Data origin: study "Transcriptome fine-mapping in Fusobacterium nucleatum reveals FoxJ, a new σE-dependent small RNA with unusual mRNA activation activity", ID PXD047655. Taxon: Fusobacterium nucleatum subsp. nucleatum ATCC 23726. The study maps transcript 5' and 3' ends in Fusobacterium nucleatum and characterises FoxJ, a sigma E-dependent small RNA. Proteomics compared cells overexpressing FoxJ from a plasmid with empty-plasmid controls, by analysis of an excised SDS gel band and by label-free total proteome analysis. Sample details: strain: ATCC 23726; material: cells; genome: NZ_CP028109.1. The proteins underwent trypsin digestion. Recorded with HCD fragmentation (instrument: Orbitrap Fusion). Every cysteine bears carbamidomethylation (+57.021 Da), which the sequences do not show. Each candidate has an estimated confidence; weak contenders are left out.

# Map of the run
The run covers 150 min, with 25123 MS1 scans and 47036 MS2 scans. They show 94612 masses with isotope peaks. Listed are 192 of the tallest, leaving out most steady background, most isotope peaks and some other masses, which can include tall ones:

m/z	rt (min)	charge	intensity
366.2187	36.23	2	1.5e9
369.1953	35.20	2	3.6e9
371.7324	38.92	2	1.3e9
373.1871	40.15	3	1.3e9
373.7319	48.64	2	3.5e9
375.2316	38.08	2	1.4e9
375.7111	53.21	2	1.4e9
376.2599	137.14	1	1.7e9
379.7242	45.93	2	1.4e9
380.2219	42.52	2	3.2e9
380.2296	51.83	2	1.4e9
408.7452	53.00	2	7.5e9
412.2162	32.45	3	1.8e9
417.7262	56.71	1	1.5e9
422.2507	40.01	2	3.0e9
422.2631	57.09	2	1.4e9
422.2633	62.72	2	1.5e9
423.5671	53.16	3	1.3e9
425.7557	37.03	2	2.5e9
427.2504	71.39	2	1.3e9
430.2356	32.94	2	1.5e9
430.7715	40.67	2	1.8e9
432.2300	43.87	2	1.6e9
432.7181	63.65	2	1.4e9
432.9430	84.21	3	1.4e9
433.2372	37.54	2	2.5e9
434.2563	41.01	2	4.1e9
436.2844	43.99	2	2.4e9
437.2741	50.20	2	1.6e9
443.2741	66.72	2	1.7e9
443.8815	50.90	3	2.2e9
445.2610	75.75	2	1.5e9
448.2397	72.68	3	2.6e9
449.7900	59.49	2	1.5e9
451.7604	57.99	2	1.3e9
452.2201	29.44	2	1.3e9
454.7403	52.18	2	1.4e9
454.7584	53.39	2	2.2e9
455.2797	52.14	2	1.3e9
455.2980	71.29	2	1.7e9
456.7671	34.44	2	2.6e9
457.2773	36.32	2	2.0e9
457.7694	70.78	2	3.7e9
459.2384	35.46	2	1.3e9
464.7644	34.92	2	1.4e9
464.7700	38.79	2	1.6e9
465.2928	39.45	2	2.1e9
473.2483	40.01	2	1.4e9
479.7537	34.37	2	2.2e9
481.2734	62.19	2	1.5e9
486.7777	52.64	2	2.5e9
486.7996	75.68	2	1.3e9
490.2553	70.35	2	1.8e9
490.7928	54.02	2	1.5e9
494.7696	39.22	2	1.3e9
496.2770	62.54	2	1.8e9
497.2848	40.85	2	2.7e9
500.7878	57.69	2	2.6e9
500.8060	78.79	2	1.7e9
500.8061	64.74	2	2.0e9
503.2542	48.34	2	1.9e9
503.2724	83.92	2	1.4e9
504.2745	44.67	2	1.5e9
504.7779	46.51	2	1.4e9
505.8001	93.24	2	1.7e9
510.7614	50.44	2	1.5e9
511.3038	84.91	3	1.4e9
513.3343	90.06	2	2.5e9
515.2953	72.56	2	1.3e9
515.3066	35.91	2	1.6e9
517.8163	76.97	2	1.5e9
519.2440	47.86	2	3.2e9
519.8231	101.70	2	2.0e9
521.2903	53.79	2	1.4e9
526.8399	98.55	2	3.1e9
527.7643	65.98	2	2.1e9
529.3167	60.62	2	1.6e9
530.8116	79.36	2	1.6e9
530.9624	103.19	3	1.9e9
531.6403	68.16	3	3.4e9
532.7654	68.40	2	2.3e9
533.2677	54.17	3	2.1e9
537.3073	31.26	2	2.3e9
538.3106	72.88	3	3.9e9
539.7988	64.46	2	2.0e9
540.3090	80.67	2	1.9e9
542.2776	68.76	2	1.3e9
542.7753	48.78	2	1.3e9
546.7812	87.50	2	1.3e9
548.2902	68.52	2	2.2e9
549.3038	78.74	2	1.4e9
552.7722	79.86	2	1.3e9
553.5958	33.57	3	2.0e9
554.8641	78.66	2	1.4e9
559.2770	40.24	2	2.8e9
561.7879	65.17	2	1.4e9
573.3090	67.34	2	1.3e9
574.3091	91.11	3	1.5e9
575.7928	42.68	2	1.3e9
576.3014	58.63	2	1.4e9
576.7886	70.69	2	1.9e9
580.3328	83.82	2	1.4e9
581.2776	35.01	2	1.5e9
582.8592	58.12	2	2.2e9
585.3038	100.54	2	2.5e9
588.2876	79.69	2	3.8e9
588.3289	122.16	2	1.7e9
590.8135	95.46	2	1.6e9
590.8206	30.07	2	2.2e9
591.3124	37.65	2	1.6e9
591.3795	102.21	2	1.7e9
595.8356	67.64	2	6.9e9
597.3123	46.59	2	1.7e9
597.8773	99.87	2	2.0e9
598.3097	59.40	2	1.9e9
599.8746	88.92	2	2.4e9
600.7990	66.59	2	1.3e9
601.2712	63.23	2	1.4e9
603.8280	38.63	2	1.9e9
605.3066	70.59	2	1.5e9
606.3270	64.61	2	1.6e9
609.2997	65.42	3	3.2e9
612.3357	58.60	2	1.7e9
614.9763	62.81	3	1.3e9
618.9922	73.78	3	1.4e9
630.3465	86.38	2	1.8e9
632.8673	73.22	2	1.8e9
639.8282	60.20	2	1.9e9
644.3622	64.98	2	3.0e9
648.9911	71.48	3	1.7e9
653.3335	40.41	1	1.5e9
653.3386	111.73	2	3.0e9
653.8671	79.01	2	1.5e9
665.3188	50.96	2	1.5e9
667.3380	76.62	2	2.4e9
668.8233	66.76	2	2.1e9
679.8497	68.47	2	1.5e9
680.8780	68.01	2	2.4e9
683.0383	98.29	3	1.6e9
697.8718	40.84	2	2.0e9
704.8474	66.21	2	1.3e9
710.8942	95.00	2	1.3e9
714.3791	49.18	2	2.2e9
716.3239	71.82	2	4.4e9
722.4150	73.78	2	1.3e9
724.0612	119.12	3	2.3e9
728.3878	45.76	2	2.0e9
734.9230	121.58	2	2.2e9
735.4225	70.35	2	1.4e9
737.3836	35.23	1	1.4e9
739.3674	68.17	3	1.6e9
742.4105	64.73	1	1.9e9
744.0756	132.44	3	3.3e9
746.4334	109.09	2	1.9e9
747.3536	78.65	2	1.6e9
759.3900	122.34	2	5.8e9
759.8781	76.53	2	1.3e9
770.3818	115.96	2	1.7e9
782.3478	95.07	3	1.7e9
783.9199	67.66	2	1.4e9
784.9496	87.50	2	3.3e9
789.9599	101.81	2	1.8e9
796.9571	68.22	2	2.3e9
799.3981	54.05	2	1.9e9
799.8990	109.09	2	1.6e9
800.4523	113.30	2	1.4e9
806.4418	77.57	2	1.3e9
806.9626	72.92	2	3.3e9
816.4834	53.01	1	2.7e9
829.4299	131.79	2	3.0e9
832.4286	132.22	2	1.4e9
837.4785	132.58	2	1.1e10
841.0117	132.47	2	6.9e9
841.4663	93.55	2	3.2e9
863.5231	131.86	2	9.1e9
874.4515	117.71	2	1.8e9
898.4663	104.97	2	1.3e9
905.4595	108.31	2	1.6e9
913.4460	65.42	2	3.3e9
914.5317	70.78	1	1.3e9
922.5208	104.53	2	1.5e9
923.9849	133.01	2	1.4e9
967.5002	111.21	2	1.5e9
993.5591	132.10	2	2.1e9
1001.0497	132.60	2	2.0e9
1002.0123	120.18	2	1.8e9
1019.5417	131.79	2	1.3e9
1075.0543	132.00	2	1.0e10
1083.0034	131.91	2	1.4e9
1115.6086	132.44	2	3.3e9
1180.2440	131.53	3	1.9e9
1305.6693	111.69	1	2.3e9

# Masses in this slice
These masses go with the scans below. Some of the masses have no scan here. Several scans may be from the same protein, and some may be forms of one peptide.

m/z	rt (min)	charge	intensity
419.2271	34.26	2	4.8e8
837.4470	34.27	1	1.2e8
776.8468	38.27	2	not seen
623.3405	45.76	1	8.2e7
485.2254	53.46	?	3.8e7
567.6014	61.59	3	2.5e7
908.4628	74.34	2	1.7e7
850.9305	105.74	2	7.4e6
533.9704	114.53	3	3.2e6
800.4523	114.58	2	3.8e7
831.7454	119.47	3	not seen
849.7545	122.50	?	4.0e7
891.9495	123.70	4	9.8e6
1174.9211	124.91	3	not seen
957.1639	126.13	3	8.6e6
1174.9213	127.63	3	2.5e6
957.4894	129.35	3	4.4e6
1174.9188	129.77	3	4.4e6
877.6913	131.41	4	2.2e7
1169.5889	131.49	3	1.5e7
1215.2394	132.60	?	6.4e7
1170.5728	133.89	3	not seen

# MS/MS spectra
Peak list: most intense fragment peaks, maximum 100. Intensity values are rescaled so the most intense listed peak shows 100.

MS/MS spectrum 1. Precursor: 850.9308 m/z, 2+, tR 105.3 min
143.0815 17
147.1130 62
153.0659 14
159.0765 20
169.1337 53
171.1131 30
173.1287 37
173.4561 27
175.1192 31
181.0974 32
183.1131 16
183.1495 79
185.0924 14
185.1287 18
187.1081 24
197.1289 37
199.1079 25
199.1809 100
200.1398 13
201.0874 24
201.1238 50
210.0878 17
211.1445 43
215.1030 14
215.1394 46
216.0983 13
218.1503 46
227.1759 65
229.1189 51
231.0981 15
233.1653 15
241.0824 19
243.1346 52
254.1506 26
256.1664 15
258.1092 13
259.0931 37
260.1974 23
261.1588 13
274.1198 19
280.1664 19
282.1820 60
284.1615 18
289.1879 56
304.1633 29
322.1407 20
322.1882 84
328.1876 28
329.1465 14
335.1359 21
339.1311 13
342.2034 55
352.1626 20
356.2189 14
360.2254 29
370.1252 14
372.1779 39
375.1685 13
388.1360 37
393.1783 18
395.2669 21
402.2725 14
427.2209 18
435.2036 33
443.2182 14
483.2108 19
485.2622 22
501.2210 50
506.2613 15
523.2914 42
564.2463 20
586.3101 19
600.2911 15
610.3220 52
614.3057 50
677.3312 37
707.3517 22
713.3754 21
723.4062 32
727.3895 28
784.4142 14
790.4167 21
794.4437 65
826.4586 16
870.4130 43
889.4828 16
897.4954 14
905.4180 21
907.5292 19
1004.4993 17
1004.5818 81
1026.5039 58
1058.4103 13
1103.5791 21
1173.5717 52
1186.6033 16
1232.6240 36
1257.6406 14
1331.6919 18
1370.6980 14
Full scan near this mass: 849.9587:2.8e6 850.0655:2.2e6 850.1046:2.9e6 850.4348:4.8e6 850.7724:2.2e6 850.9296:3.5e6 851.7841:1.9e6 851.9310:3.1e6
Potential peptides:
  GNPTVEVDVILECGAK - highly likely
Assignments: 147.1130 (y1) | 200.1398 (y2-18) | 201.1238 (y2-17) | 218.1503 (y2) | 352.1626 (b4-18) | 435.2036 (y4) | 564.2463 (y5) | 677.3312 (y6) | 790.4167 (y7) | 889.4828 (y8) | 1103.5791 (y10) | 1232.6240 (y11) | 1331.6919 (y12)

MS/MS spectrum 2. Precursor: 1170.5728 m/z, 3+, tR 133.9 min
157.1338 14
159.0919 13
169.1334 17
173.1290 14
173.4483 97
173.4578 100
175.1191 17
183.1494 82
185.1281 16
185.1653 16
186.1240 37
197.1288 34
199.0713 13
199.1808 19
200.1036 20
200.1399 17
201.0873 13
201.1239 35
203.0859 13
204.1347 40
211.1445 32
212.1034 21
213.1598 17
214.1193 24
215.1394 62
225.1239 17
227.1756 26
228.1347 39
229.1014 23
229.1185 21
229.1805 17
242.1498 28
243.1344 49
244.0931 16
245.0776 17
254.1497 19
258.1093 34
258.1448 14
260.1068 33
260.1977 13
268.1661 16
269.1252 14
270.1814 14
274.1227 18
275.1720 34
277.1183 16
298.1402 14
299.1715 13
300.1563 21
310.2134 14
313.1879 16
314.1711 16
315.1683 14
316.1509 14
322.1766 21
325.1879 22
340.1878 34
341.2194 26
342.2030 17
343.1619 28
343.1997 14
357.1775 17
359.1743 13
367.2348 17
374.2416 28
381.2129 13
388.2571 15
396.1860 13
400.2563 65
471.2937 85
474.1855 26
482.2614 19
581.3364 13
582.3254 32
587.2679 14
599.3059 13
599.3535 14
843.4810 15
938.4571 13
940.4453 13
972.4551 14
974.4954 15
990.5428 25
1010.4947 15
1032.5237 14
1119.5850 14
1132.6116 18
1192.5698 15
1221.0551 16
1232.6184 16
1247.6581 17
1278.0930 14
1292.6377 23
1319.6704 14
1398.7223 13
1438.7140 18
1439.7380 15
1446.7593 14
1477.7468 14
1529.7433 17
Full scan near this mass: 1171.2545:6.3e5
Potential peptides:
  ELPLPM(+15.99)MNILN(+0.98)GGAHADSAVDVQEFMIQPVGAK - about even
  ELPLPM(+15.99)MN(+0.98)ILNGGAHADSAVDVQEFMIQPVGAK - less likely
Assignments (top candidate): 200.1399 (y2-18) | 201.1239 (y2-17) | 215.1394 (a2) | 225.1239 (b2-18) | 228.1347 (internal VGA) | 243.1344 (b2) | 254.1497 (internal PVG) | 258.1448 (y3-17) | 275.1720 (y3) | 314.1711 (internal VDV) | 322.1766 (b3-18) | 325.1879 (internal QPV) | 340.1878 (b3) | 341.2194 (internal NIL) | 342.2030 (internal ILN(+0.98)) | 343.1619 (internal DVQ) | 357.1775 (internal VQE) | 359.1743 (internal MNI) | 374.2416 (y4) | 471.2937 (y5) | 582.3254 (y6-17) | 599.3535 (y6) | 843.4810 (y8) | 990.5428 (y9) | 1119.5850 (y10) | 1247.6581 (y11)

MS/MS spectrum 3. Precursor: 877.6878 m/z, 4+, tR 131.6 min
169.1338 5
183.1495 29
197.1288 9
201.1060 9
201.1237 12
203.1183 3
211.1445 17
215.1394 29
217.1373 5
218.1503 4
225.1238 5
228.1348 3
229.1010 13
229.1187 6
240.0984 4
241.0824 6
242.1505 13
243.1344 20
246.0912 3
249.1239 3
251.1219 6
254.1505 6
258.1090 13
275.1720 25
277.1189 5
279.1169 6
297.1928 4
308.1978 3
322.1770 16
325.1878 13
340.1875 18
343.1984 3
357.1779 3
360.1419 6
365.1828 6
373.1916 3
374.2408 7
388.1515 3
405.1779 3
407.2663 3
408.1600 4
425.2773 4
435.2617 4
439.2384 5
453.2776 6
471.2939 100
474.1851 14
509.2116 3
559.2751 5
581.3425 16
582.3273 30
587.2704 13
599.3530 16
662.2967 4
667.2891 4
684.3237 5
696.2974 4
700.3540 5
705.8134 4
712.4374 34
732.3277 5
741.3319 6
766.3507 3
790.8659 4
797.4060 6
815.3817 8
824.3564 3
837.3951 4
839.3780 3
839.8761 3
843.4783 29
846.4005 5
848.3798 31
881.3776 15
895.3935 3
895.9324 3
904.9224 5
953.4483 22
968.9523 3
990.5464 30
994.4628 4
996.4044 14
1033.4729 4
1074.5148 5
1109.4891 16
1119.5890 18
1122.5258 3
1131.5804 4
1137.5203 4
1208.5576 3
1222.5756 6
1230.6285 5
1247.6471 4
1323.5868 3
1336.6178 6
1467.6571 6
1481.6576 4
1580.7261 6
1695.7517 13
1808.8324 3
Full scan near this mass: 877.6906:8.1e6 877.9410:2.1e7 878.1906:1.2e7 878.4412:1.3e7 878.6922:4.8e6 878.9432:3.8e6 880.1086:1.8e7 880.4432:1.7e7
Potential peptides:
  ELPLPMMNILN(+0.98)GGAHADSAVDLQEFMIQPVGAK - more likely than not
  ELPLPMMN(+0.98)ILNGGAHADSAVDLQEFMIQPVGAK - less likely
Assignments (top candidate): 169.1338 (internal PV-28) | 183.1495 (internal LP-28) | 197.1288 (internal PV) | 201.1060 (internal PM-28) | 201.1237 (y2-17) | 211.1445 (internal LP) | 215.1394 (a2) | 218.1503 (y2) | 225.1238 (b2-18) | 228.1348 (internal NI) | 229.1010 (internal PM) | 229.1187 (internal LN(+0.98)) | 240.0984 (internal QE-18) | 242.1505 (internal LQ) | 243.1344 (b2) | 246.0912 (internal MN) | 249.1239 (internal EF-28) | 251.1219 (internal FM-28) | 254.1505 (internal PVG) | 258.1090 (internal QE) | 275.1720 (y3) | 277.1189 (internal EF) | 279.1169 (internal FM) | 308.1978 (internal PLP) | 322.1770 (b3-18) | 325.1878 (internal QPV) | 340.1875 (b3) | 357.1779 (internal DLQ) | 360.1419 (internal PMM) | 373.1916 (internal MIQ) | 374.2408 (y4) | 405.1779 (internal QEF) | 408.1600 (internal EFM) | 435.2617 (b4-18) | 439.2384 (internal PLPM) | 471.2939 (y5) | 474.1851 (internal PMMN) | 582.3273 (y6-17) | 587.2704 (internal PMMNI) | 599.3530 (y6) | 684.3237 (internal PLPMMN) | 700.3540 (internal PMMNIL) | 712.4374 (y7) | 843.4783 (y8) | 990.5464 (y9) | 1074.5148 (b21(2+)) | 1119.5890 (y10) | 1230.6285 (y11-17) | 1247.6471 (y11)

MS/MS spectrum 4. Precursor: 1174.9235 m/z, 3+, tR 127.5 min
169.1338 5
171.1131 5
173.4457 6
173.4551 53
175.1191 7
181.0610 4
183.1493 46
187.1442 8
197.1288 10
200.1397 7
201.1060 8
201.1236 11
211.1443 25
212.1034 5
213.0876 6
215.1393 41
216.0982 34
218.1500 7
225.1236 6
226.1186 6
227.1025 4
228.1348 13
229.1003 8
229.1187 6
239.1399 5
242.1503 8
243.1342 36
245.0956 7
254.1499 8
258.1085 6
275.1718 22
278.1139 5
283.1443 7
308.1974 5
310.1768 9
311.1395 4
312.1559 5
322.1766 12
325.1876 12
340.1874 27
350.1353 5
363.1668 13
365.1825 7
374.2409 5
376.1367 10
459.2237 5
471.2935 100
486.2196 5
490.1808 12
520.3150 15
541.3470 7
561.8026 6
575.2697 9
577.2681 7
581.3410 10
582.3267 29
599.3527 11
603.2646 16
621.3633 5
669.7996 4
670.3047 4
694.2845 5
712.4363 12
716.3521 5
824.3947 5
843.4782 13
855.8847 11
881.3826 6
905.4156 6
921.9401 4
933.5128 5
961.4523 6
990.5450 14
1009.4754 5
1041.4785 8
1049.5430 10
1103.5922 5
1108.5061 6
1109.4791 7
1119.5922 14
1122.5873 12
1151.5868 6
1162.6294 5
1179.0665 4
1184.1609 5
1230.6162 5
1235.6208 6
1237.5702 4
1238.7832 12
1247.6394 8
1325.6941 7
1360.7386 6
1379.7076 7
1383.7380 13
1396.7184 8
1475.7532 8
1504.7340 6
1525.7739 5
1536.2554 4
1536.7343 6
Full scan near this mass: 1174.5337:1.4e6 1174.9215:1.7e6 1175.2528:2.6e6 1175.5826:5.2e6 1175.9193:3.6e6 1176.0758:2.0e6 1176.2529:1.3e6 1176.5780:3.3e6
Potential peptides:
  ELPLPM(+15.99)MNILNGGAHADSAVDLQEFMIQPVGAK - about even
  ELPLPMM(+15.99)NILNGGAHADSAVDLQEFMIQPVGAK - about even
Assignments (top candidate): 200.1397 (y2-18) | 201.1236 (y2-17) | 215.1393 (a2) | 218.1500 (y2) | 225.1236 (b2-18) | 228.1348 (internal VGA) | 243.1342 (b2) | 254.1499 (internal PVG) | 275.1718 (y3) | 308.1974 (internal PLP) | 322.1766 (b3-18) | 325.1876 (internal QPV) | 340.1874 (b3) | 374.2409 (y4) | 376.1367 (internal PM(+15.99)M) | 471.2935 (y5) | 486.2196 (internal DLQE) | 490.1808 (internal PM(+15.99)MN) | 582.3267 (y6-17) | 599.3527 (y6) | 603.2646 (internal PM(+15.99)MNI) | 712.4363 (y7) | 716.3521 (internal PM(+15.99)MNIL) | 843.4782 (y8) | 990.5450 (y9) | 1119.5922 (y10) | 1151.5868 (b10-17) | 1230.6162 (y11-17) | 1247.6394 (y11) | 1360.7386 (y12) | 1475.7532 (y13)

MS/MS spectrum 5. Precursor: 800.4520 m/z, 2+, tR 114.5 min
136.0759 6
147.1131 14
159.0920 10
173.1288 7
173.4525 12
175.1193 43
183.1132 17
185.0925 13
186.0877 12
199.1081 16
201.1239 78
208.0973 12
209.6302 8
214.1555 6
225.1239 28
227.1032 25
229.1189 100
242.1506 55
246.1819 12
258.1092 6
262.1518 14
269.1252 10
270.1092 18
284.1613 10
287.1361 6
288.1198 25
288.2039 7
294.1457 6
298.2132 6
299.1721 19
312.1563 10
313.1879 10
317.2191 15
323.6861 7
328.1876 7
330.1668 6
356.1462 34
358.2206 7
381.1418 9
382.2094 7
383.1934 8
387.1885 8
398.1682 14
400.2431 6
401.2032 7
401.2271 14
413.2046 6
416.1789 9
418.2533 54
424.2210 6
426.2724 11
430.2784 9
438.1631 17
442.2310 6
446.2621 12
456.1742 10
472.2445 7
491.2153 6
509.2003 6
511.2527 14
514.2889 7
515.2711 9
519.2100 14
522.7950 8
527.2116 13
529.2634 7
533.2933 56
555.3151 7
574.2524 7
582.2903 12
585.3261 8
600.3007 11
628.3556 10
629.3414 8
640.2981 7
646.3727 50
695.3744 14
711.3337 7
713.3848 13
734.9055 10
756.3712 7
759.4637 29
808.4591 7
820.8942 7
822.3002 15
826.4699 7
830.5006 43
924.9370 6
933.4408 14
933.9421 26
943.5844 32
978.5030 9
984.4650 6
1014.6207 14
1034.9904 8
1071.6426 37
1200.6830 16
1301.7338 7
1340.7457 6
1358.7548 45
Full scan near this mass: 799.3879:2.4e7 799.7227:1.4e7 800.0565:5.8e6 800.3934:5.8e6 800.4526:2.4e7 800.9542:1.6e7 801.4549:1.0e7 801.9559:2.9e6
Potential peptides:
  IQGTEGALALISEAVK - almost certain
Assignments: 147.1131 (y1) | 214.1555 (a2) | 225.1239 (b2-17) | 242.1506 (b2) | 246.1819 (y2) | 258.1092 (internal EGA) | 269.1252 (internal QGT-18) | 270.1092 (internal GTE-18) | 287.1361 (internal QGT) | 288.1198 (internal GTE) | 298.2132 (internal LAL) | 299.1721 (b3) | 312.1563 (internal ISE-18) | 313.1879 (internal GALA) | 317.2191 (y3) | 330.1668 (internal ISE) | 382.2094 (b4-18) | 383.1934 (b4-17) | 387.1885 (internal SEAV) | 401.2032 (internal ISEA) | 416.1789 (internal QGTE) | 446.2621 (y4) | 511.2527 (b5-18) | 529.2634 (b5) | 533.2933 (y5) | 640.2981 (b7-17) | 646.3727 (y6) | 734.9055 (y15-18(2+)) | 759.4637 (y7) | 830.5006 (y8) | 943.5844 (y9) | 1014.6207 (y10) | 1071.6426 (y11) | 1200.6830 (y12) | 1301.7338 (y13) | 1340.7457 (y14-18) | 1358.7548 (y14)

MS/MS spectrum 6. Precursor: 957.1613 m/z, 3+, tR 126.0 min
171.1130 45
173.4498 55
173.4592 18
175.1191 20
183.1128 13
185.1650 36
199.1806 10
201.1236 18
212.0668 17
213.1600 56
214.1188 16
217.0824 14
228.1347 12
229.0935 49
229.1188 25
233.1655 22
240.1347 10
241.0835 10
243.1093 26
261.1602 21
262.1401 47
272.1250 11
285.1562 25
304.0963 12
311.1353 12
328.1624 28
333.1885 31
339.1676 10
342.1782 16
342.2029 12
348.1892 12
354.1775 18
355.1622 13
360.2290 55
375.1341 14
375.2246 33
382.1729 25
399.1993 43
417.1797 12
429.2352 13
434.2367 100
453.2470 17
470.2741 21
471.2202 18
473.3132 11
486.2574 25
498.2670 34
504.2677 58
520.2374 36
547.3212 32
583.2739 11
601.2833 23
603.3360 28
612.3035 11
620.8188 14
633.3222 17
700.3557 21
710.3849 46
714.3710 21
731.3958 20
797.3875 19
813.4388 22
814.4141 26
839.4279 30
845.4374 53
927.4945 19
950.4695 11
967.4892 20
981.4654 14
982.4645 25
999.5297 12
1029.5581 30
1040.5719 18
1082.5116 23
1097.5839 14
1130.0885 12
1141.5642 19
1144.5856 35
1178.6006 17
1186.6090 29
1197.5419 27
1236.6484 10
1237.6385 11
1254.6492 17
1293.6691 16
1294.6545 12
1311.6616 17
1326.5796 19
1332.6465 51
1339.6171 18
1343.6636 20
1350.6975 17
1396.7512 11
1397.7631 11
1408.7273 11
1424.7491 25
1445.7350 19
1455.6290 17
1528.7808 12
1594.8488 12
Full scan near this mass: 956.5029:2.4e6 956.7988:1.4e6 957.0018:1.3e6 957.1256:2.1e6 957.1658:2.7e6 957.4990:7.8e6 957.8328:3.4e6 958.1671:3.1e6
Potential peptides:
  AVNNVNTEIREALLGMDALNQVEIDK - almost certain
Assignments: 171.1130 (b2) | 262.1401 (y2) | 285.1562 (b3) | 304.0963 (internal GMD) | 328.1624 (internal VNN) | 342.1782 (internal NQV) | 342.2029 (internal VEI) | 375.1341 (internal GMDA) | 375.2246 (y3) | 382.1729 (b4-17) | 399.1993 (b4) | 417.1797 (internal LGMD) | 470.2741 (a5) | 471.2202 (internal NQVE) | 486.2574 (y4-18) | 498.2670 (b5) | 504.2677 (y4) | 603.3360 (y5) | 620.8188 (b11(2+)) | 714.3710 (y6-17) | 731.3958 (y6) | 845.4374 (y7) | 1029.5581 (y9) | 1144.5856 (y10) | 1186.6090 (y21(2+)) | 1311.6616 (b12) | 1332.6465 (y12) | 1396.7512 (a13) | 1397.7631 (a13 isotope) | 1424.7491 (b13) | 1445.7350 (y13) | 1594.8488 (b15)
Likely also present: VGDTVEVLITGLSEEEDDQEYITASR (3+, m/z 956.79): 175.1191 (y1) | 272.1250 (b3) | 333.1885 (y3) | 434.2367 (y4) | 547.3212 (y5) | 601.2833 (b6) | 700.3557 (b7) | 710.3849 (y6) | 813.4388 (b8) | 839.4279 (y7) | 967.4892 (y8) | 1082.5116 (y9) | 1197.5419 (y10) | 1326.5796 (y11) | 1455.6290 (y12)

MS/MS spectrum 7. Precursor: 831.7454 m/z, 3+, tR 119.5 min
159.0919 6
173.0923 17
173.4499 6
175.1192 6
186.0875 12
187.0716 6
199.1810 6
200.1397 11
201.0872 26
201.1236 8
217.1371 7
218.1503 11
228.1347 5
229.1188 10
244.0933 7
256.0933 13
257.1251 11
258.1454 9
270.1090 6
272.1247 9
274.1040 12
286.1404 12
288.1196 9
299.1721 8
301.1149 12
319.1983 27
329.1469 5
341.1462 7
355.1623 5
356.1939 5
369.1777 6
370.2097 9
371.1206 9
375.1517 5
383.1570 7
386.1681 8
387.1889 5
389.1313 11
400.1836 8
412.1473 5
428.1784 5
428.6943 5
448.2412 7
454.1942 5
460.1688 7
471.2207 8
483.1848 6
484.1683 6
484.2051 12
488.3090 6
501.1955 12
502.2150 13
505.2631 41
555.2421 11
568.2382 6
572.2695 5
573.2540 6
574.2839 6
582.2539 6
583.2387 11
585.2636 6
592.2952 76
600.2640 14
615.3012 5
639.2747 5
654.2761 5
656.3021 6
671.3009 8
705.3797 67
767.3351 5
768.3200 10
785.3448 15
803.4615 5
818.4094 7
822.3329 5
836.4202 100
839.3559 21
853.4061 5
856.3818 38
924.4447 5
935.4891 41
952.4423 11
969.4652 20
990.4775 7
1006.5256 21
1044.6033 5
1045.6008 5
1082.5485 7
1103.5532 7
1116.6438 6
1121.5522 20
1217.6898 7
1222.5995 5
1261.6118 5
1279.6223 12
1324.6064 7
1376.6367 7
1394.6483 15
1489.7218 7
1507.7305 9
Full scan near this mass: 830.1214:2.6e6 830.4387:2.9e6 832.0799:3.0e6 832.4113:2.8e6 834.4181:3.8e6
Potential peptides: not identified

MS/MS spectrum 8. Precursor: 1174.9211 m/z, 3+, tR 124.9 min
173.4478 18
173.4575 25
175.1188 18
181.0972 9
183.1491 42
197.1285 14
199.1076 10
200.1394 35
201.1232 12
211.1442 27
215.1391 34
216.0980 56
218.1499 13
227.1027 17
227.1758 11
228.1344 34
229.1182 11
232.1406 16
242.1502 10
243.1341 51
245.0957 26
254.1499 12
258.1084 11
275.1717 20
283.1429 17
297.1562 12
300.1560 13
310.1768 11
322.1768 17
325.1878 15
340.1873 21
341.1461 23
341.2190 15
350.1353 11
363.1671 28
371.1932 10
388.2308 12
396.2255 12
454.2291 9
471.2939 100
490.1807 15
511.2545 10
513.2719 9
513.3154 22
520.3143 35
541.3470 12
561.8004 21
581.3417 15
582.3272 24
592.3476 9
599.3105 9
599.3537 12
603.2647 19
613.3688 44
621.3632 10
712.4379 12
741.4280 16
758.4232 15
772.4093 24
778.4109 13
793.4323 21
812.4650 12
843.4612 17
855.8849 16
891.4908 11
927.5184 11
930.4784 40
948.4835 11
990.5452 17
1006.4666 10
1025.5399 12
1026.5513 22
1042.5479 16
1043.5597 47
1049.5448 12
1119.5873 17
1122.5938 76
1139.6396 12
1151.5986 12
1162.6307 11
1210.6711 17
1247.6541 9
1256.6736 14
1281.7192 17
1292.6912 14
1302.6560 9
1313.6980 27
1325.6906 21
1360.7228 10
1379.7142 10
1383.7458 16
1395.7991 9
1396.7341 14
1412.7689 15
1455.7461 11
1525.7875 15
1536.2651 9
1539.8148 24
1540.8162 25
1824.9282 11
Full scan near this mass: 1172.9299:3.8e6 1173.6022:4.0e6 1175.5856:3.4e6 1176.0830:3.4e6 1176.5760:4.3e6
Potential peptides:
  ELPLPMM(+15.99)NILNGGAHADSAVDLQEFMIQPVGAK - about even
  ELPLPM(+15.99)MNILNGGAHADSAVDLQEFMIQPVGAK - about even
Assignments (top candidate): 200.1394 (y2-18) | 201.1232 (y2-17) | 215.1391 (a2) | 218.1499 (y2) | 228.1344 (internal VGA) | 243.1341 (b2) | 254.1499 (internal PVG) | 275.1717 (y3) | 322.1768 (b3-18) | 325.1878 (internal QPV) | 340.1873 (b3) | 341.2190 (internal NIL) | 371.1932 (internal LQE) | 471.2939 (y5) | 490.1807 (internal PMM(+15.99)N) | 582.3272 (y6-17) | 599.3537 (y6) | 603.2647 (internal PMM(+15.99)NI) | 712.4379 (y7) | 990.5452 (y9) | 1119.5873 (y10) | 1247.6541 (y11) | 1360.7228 (y12)

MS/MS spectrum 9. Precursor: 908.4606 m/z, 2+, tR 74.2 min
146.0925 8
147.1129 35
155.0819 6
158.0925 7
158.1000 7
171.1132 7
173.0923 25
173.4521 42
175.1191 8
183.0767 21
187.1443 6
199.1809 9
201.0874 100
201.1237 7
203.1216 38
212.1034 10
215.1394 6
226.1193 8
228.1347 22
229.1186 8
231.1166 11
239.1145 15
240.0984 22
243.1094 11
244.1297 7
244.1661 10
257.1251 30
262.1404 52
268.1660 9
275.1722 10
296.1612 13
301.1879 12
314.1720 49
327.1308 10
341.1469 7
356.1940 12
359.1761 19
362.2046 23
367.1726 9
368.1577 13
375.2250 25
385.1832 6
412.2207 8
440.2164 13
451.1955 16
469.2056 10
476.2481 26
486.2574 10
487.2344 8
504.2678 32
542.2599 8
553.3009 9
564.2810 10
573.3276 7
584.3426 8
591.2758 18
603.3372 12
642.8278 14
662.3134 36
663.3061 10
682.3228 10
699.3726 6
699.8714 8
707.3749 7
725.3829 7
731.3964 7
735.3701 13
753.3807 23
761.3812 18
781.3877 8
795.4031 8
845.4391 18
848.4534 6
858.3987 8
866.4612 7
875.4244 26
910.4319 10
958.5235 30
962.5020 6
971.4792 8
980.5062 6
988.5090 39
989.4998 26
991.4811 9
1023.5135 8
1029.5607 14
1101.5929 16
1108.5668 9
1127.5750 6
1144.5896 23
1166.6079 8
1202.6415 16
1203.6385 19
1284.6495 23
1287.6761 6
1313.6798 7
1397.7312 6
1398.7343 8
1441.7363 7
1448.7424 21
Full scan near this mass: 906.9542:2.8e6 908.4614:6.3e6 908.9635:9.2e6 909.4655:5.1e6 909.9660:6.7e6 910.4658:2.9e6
Potential peptides: no peptide assigned

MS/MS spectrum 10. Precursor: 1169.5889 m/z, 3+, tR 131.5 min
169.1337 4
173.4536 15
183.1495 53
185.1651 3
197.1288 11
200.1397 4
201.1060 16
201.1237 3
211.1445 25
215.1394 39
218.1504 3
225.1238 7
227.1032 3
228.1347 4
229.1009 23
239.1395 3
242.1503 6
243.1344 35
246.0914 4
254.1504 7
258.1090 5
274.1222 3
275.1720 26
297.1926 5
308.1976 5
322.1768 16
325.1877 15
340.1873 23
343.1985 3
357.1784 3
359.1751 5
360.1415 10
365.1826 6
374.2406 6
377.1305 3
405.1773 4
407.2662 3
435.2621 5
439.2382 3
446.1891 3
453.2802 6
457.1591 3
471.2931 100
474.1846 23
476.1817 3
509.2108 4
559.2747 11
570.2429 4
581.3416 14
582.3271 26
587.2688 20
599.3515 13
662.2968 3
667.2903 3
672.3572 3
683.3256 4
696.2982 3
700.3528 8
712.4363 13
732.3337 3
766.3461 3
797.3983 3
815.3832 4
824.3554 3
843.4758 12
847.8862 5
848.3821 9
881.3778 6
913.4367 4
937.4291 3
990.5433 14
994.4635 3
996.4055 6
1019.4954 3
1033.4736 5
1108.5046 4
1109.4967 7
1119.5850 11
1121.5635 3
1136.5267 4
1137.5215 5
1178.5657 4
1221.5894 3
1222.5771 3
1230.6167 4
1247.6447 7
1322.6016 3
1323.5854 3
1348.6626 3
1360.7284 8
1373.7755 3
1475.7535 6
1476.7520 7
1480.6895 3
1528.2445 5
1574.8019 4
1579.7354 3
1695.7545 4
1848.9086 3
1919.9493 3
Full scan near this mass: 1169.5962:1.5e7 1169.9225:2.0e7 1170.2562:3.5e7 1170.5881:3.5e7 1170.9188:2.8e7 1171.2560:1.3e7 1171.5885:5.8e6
Potential peptides:
  ELPLPMMNILNGGAHADSAVDLQEFMIQPVGAK - highly likely
Assignments: 169.1337 (internal PV-28) | 183.1495 (internal LP-28) | 197.1288 (internal PV) | 200.1397 (y2-18) | 201.1060 (internal PM-28) | 201.1237 (y2-17) | 211.1445 (internal LP) | 215.1394 (a2) | 218.1504 (y2) | 225.1238 (b2-18) | 228.1347 (internal NI) | 229.1009 (internal PM) | 242.1503 (internal LQ) | 243.1344 (b2) | 246.0914 (internal MN) | 254.1504 (internal PVG) | 258.1090 (internal QE) | 275.1720 (y3) | 308.1976 (internal PLP) | 322.1768 (b3-18) | 325.1877 (internal QPV) | 340.1873 (b3) | 357.1784 (internal DLQ) | 359.1751 (internal MNI) | 360.1415 (internal PMM) | 374.2406 (y4) | 377.1305 (internal MMN) | 405.1773 (internal QEF) | 435.2621 (b4-18) | 439.2382 (internal PLPM) | 471.2931 (y5) | 474.1846 (internal PMMN) | 582.3271 (y6-17) | 587.2688 (internal PMMNI) | 599.3515 (y6) | 672.3572 (y12-17(2+)) | 700.3528 (internal PMMNIL) | 712.4363 (y7) | 843.4758 (y8) | 990.5433 (y9) | 1119.5850 (y10) | 1121.5635 (b22-18(2+)) | 1230.6167 (y11-17) | 1247.6447 (y11) | 1360.7284 (y12) | 1475.7535 (y13) | 1476.7520 (y13 isotope)

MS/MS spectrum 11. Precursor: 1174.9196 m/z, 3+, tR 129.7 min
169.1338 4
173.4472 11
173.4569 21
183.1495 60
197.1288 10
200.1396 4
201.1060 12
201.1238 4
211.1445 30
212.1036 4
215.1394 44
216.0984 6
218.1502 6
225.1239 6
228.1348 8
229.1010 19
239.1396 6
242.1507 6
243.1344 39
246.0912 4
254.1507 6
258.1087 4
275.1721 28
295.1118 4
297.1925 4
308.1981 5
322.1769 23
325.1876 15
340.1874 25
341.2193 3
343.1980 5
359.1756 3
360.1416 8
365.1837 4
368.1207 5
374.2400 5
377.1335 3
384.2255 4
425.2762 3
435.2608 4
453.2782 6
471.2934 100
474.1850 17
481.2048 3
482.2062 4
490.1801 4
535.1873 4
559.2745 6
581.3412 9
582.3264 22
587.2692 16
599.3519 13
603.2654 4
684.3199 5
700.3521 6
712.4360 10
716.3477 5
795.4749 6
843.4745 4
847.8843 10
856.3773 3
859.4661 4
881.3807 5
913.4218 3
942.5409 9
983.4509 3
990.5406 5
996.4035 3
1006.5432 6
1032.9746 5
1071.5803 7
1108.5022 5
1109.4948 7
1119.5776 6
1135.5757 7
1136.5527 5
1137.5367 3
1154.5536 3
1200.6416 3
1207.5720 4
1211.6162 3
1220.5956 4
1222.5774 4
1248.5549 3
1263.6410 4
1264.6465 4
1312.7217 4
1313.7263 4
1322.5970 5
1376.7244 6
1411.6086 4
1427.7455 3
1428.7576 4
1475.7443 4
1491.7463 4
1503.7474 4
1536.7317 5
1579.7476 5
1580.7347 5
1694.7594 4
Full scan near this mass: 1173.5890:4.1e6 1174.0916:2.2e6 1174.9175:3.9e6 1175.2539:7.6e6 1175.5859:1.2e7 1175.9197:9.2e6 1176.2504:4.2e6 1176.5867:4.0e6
Against scan 10, the neutral mass is about 15.99 Da heavier. The peaks in common include that scan's b2, b3, y2, y3, y4, y5, y6 and y7. Moved by the same mass: scan 10's y8 to 859.4661, y9 to 1006.5432, y10 to 1135.5757, y11 to 1263.6410, y12 to 1376.7244.
Potential peptides:
  ELPLPMMNILNGGAHADSAVDLQEFM(+15.99)IQPVGAK - highly likely
Assignments: 169.1338 (internal PV-28) | 183.1495 (internal LP-28) | 197.1288 (internal PV) | 200.1396 (y2-18) | 201.1060 (internal PM-28) | 201.1238 (y2-17) | 211.1445 (internal LP) | 215.1394 (a2) | 218.1502 (y2) | 225.1239 (b2-18) | 228.1348 (internal NI) | 229.1010 (internal PM) | 242.1507 (internal LQ) | 243.1344 (b2) | 246.0912 (internal MN) | 254.1507 (internal PVG) | 258.1087 (internal QE) | 275.1721 (y3) | 295.1118 (internal FM(+15.99)) | 308.1981 (internal PLP) | 322.1769 (b3-18) | 325.1876 (internal QPV) | 340.1874 (b3) | 341.2193 (internal NIL) | 359.1756 (internal MNI) | 360.1416 (internal PMM) | 374.2400 (y4) | 377.1335 (internal MMN) | 435.2608 (b4-18) | 471.2934 (y5) | 474.1850 (internal PMMN) | 582.3264 (y6-17) | 587.2692 (internal PMMNI) | 599.3519 (y6) | 684.3199 (internal PLPMMN) | 700.3521 (internal PMMNIL) | 712.4360 (y7) | 795.4749 (y8-64) | 859.4661 (y8) | 942.5409 (y9-64) | 1006.5432 (y9) | 1071.5803 (y10-64) | 1135.5757 (y10) | 1263.6410 (y11) | 1264.6465 (y11 isotope) | 1312.7217 (y12-64) | 1313.7263 (y12-64 isotope) | 1376.7244 (y12) | 1427.7455 (y13-64) | 1428.7576 (y13-64 isotope) | 1491.7463 (y13)

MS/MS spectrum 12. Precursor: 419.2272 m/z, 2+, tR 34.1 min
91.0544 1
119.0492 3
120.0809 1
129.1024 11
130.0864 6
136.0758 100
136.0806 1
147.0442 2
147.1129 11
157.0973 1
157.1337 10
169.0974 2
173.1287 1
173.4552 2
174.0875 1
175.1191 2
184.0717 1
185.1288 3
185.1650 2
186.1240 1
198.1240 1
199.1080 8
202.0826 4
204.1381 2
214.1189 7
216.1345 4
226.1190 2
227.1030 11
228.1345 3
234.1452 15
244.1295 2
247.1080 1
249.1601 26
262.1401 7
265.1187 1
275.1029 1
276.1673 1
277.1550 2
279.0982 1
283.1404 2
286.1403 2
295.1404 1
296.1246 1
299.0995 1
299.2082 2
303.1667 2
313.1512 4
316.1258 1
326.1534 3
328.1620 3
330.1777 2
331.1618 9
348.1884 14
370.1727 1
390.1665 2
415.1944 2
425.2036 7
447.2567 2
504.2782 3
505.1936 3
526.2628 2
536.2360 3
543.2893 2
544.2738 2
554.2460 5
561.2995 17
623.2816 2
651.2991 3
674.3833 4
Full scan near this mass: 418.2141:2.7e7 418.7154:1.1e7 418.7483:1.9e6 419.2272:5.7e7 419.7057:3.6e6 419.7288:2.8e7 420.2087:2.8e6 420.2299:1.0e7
Potential peptides:
  YLGGVNSK - almost certain
Assignments: 129.1024 (y1-18) | 130.0864 (y1-17) | 136.0758 (imm(Y)) | 147.1129 (y1) | 157.0973 (internal GV) | 174.0875 (internal NS-28) | 184.0717 (internal NS-18) | 186.1240 (internal VN-28) | 202.0826 (internal NS) | 214.1189 (internal VN) | 216.1345 (y2-18) | 228.1345 (internal LGG) | 234.1452 (y2) | 244.1295 (y5-17(2+)) | 249.1601 (a2) | 277.1550 (b2) | 328.1620 (internal GGVN) | 330.1777 (y3-18) | 331.1618 (y3-17) | 348.1884 (y3) | 447.2567 (y4) | 504.2782 (y5) | 543.2893 (y6-18) | 544.2738 (y6-17) | 561.2995 (y6) | 674.3833 (y7)

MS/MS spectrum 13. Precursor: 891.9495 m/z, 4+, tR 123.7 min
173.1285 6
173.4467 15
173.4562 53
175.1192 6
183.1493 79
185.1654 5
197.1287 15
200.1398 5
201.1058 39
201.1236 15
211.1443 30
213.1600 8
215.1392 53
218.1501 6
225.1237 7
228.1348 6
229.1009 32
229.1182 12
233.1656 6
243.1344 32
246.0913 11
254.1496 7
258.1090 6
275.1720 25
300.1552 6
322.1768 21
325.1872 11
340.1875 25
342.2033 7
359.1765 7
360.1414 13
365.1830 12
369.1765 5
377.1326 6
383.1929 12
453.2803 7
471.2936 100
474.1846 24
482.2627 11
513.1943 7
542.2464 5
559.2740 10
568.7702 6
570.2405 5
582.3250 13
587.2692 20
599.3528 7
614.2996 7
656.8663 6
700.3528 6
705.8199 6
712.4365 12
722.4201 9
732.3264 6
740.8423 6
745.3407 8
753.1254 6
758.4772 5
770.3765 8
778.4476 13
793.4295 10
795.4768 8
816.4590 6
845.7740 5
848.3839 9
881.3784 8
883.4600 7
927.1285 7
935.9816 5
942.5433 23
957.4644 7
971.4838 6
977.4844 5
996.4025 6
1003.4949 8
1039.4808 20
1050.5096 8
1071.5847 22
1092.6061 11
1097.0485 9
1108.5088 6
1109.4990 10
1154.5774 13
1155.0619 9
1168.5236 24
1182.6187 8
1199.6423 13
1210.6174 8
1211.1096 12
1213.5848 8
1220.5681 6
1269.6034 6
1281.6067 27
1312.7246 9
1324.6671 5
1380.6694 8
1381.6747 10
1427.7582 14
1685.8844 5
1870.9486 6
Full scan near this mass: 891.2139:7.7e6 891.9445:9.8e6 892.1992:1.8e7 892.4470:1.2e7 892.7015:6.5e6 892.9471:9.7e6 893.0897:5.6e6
Potential peptides: unknown

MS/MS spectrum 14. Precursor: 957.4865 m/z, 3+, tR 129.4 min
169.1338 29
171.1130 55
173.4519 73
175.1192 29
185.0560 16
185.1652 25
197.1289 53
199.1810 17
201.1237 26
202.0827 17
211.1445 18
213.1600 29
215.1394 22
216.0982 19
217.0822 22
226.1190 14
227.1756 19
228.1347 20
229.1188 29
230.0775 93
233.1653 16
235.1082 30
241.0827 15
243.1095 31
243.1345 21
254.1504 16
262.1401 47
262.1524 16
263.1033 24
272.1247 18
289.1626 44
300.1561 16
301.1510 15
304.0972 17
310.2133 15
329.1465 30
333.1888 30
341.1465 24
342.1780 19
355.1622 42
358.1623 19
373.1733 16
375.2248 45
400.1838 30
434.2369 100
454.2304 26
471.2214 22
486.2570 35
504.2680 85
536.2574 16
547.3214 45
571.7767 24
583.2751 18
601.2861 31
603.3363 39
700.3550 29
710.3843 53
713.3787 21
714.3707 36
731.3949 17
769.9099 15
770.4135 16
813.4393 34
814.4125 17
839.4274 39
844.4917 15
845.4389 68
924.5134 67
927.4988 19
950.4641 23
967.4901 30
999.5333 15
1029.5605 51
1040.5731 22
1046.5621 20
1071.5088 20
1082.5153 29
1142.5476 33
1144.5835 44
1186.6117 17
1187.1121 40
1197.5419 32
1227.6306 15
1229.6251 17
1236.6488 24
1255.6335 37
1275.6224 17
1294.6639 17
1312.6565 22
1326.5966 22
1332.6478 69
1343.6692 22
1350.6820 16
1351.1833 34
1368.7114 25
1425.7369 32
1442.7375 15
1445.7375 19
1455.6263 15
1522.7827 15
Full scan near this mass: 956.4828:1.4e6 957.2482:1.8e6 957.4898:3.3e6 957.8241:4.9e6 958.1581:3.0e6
Potential peptides:
  AVNN(+0.98)VNTEIREALLGMDALNQVEIDK - about even
  AVN(+0.98)NVNTEIREALLGMDALNQVEIDK - about even
  AVNNVN(+0.98)TEIREALLGMDALNQVEIDK - less likely
Assignments (top candidate): 171.1130 (b2) | 262.1401 (y2) | 300.1561 (internal DAL) | 304.0972 (internal GMD) | 329.1465 (internal VNN(+0.98)) | 342.1780 (internal NQV) | 358.1623 (internal EID) | 375.2248 (y3) | 400.1838 (b4) | 471.2214 (internal NQVE) | 486.2570 (y4-18) | 504.2680 (y4) | 603.3363 (y5) | 713.3787 (b13(2+)) | 714.3707 (y6-17) | 731.3949 (y6) | 769.9099 (b14(2+)) | 770.4135 (b14(2+) isotope) | 845.4389 (y7) | 1029.5605 (y9) | 1144.5835 (y10) | 1186.6117 (y21(2+)) | 1187.1121 (y21(2+) isotope) | 1227.6306 (y22-17(2+)) | 1275.6224 (y11) | 1312.6565 (b12) | 1332.6478 (y12) | 1350.6820 (y24(2+)) | 1351.1833 (y24(2+) isotope) | 1425.7369 (b13) | 1445.7375 (y13)

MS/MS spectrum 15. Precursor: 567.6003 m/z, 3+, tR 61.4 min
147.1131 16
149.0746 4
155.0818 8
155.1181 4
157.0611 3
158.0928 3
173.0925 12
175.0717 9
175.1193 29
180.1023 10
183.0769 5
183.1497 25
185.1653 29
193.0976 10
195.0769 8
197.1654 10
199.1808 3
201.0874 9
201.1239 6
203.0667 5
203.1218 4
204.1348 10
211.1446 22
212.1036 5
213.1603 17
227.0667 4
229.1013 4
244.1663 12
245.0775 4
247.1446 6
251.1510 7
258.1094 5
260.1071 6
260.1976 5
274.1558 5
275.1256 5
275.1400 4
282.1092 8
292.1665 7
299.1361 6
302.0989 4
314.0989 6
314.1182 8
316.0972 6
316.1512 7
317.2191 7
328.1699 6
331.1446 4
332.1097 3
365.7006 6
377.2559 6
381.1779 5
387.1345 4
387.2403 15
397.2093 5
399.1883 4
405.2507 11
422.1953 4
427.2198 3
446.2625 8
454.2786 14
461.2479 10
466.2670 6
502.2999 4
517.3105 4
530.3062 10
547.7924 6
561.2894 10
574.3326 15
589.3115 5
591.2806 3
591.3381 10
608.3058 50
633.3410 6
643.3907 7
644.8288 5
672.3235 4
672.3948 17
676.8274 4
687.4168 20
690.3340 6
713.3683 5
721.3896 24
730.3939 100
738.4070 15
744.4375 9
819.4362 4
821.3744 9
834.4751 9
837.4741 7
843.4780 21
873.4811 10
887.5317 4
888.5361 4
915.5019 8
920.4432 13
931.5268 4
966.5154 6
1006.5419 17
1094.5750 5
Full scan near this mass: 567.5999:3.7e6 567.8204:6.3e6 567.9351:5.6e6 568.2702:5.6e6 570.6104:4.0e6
Potential peptides:
  EAMQM(+15.99)GAEVFHHLGK - highly likely
Assignments: 147.1131 (y1) | 173.0925 (a2) | 183.0769 (b2-18) | 201.0874 (b2) | 204.1348 (y2) | 314.1182 (b3-18) | 317.2191 (y3) | 454.2786 (y4) | 547.7924 (y10(2+)) | 591.3381 (y5) | 676.8274 (y12-17(2+)) | 738.4070 (y6) | 837.4741 (y7) | 966.5154 (y8) | 1094.5750 (y10)
Likely also present: IVVMEDGEIK (2+, m/z 566.80): 213.1603 (b2) | 260.1976 (y2) | 446.2625 (y4) | 561.2894 (y5) | 690.3340 (y6) | 821.3744 (y7) | 920.4432 (y8)

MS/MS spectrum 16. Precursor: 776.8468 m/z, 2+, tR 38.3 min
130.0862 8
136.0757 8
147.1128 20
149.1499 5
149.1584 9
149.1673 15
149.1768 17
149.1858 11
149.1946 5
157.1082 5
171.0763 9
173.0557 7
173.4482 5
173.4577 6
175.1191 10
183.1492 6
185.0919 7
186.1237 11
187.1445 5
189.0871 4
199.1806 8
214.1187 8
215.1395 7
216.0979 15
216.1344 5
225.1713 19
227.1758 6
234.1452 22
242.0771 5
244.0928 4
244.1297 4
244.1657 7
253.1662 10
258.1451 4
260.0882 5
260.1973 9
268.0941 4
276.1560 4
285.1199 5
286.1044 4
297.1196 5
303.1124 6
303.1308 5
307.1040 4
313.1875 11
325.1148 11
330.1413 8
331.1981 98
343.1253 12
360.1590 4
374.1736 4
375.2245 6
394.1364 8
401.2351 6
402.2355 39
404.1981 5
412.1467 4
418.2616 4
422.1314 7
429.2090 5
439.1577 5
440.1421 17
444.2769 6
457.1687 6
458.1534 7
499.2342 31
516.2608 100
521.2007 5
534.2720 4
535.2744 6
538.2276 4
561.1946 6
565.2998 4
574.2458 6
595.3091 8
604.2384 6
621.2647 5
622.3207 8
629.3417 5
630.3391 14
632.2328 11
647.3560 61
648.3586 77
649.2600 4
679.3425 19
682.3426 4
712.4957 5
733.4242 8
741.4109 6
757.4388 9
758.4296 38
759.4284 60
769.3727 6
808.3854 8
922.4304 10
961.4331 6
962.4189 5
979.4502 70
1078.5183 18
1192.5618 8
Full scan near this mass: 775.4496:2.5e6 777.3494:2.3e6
Potential peptides:
  GDSTNVGNEGGYAPSK - almost certain
Assignments: 130.0862 (y1-17) | 136.0757 (imm(Y)) | 147.1128 (y1) | 173.0557 (b2) | 216.1344 (y2-18) | 234.1452 (y2) | 242.0771 (b3-18) | 244.0928 (internal EGG) | 260.0882 (b3) | 285.1199 (internal STN-18) | 303.1308 (internal STN) | 313.1875 (y3-18) | 331.1981 (y3) | 343.1253 (b4-18) | 402.2355 (y4) | 457.1687 (b5-18) | 458.1534 (b5-17) | 565.2998 (y5) | 574.2458 (b6) | 622.3207 (y6) | 679.3425 (y7) | 808.3854 (y8) | 922.4304 (y9) | 961.4331 (y10-18) | 962.4189 (y10-17) | 979.4502 (y10) | 1078.5183 (y11) | 1192.5618 (y12)

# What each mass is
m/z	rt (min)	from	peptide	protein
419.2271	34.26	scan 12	YLGGVNSK	eno
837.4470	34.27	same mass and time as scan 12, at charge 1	YLGGVNSK	eno
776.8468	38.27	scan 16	GDSTNVGNEGGYAPSK	eno
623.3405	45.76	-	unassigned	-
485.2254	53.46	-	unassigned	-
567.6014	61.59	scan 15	EAMQM(+15.99)GAEVFHHLGK	eno
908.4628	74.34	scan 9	unassigned	-
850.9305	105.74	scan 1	GNPTVEVDVILECGAK	eno
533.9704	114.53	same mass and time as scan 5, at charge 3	IQGTEGALALISEAVK	eno
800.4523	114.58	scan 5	IQGTEGALALISEAVK	eno
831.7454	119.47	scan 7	unassigned	-
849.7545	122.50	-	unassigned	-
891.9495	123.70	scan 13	unassigned	-
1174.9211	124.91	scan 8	ELPLPMM(+15.99)NILNGGAHADSAVDLQEFMIQPVGAK (site uncertain)	eno
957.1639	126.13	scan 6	AVNNVNTEIREALLGMDALNQVEIDK	eno
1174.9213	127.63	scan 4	ELPLPM(+15.99)MNILNGGAHADSAVDLQEFMIQPVGAK (site uncertain)	eno
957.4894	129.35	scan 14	AVNN(+0.98)VNTEIREALLGMDALNQVEIDK (site uncertain)	eno
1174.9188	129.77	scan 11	ELPLPMMNILNGGAHADSAVDLQEFM(+15.99)IQPVGAK	eno
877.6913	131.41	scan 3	ELPLPMMNILN(+0.98)GGAHADSAVDLQEFMIQPVGAK (uncertain)	eno
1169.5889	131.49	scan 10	ELPLPMMNILNGGAHADSAVDLQEFMIQPVGAK	eno
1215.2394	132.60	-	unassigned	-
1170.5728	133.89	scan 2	ELPLPM(+15.99)MNILN(+0.98)GGAHADSAVDVQEFMIQPVGAK (uncertain)	a variant or close relative of eno

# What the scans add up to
- Scans 1, 2, 3, 4, 5, 6, 8, 10, 11, 12, 14, 15 and 16: 8 peptides of Enolase (eno, Q8RI55) or of its close relatives.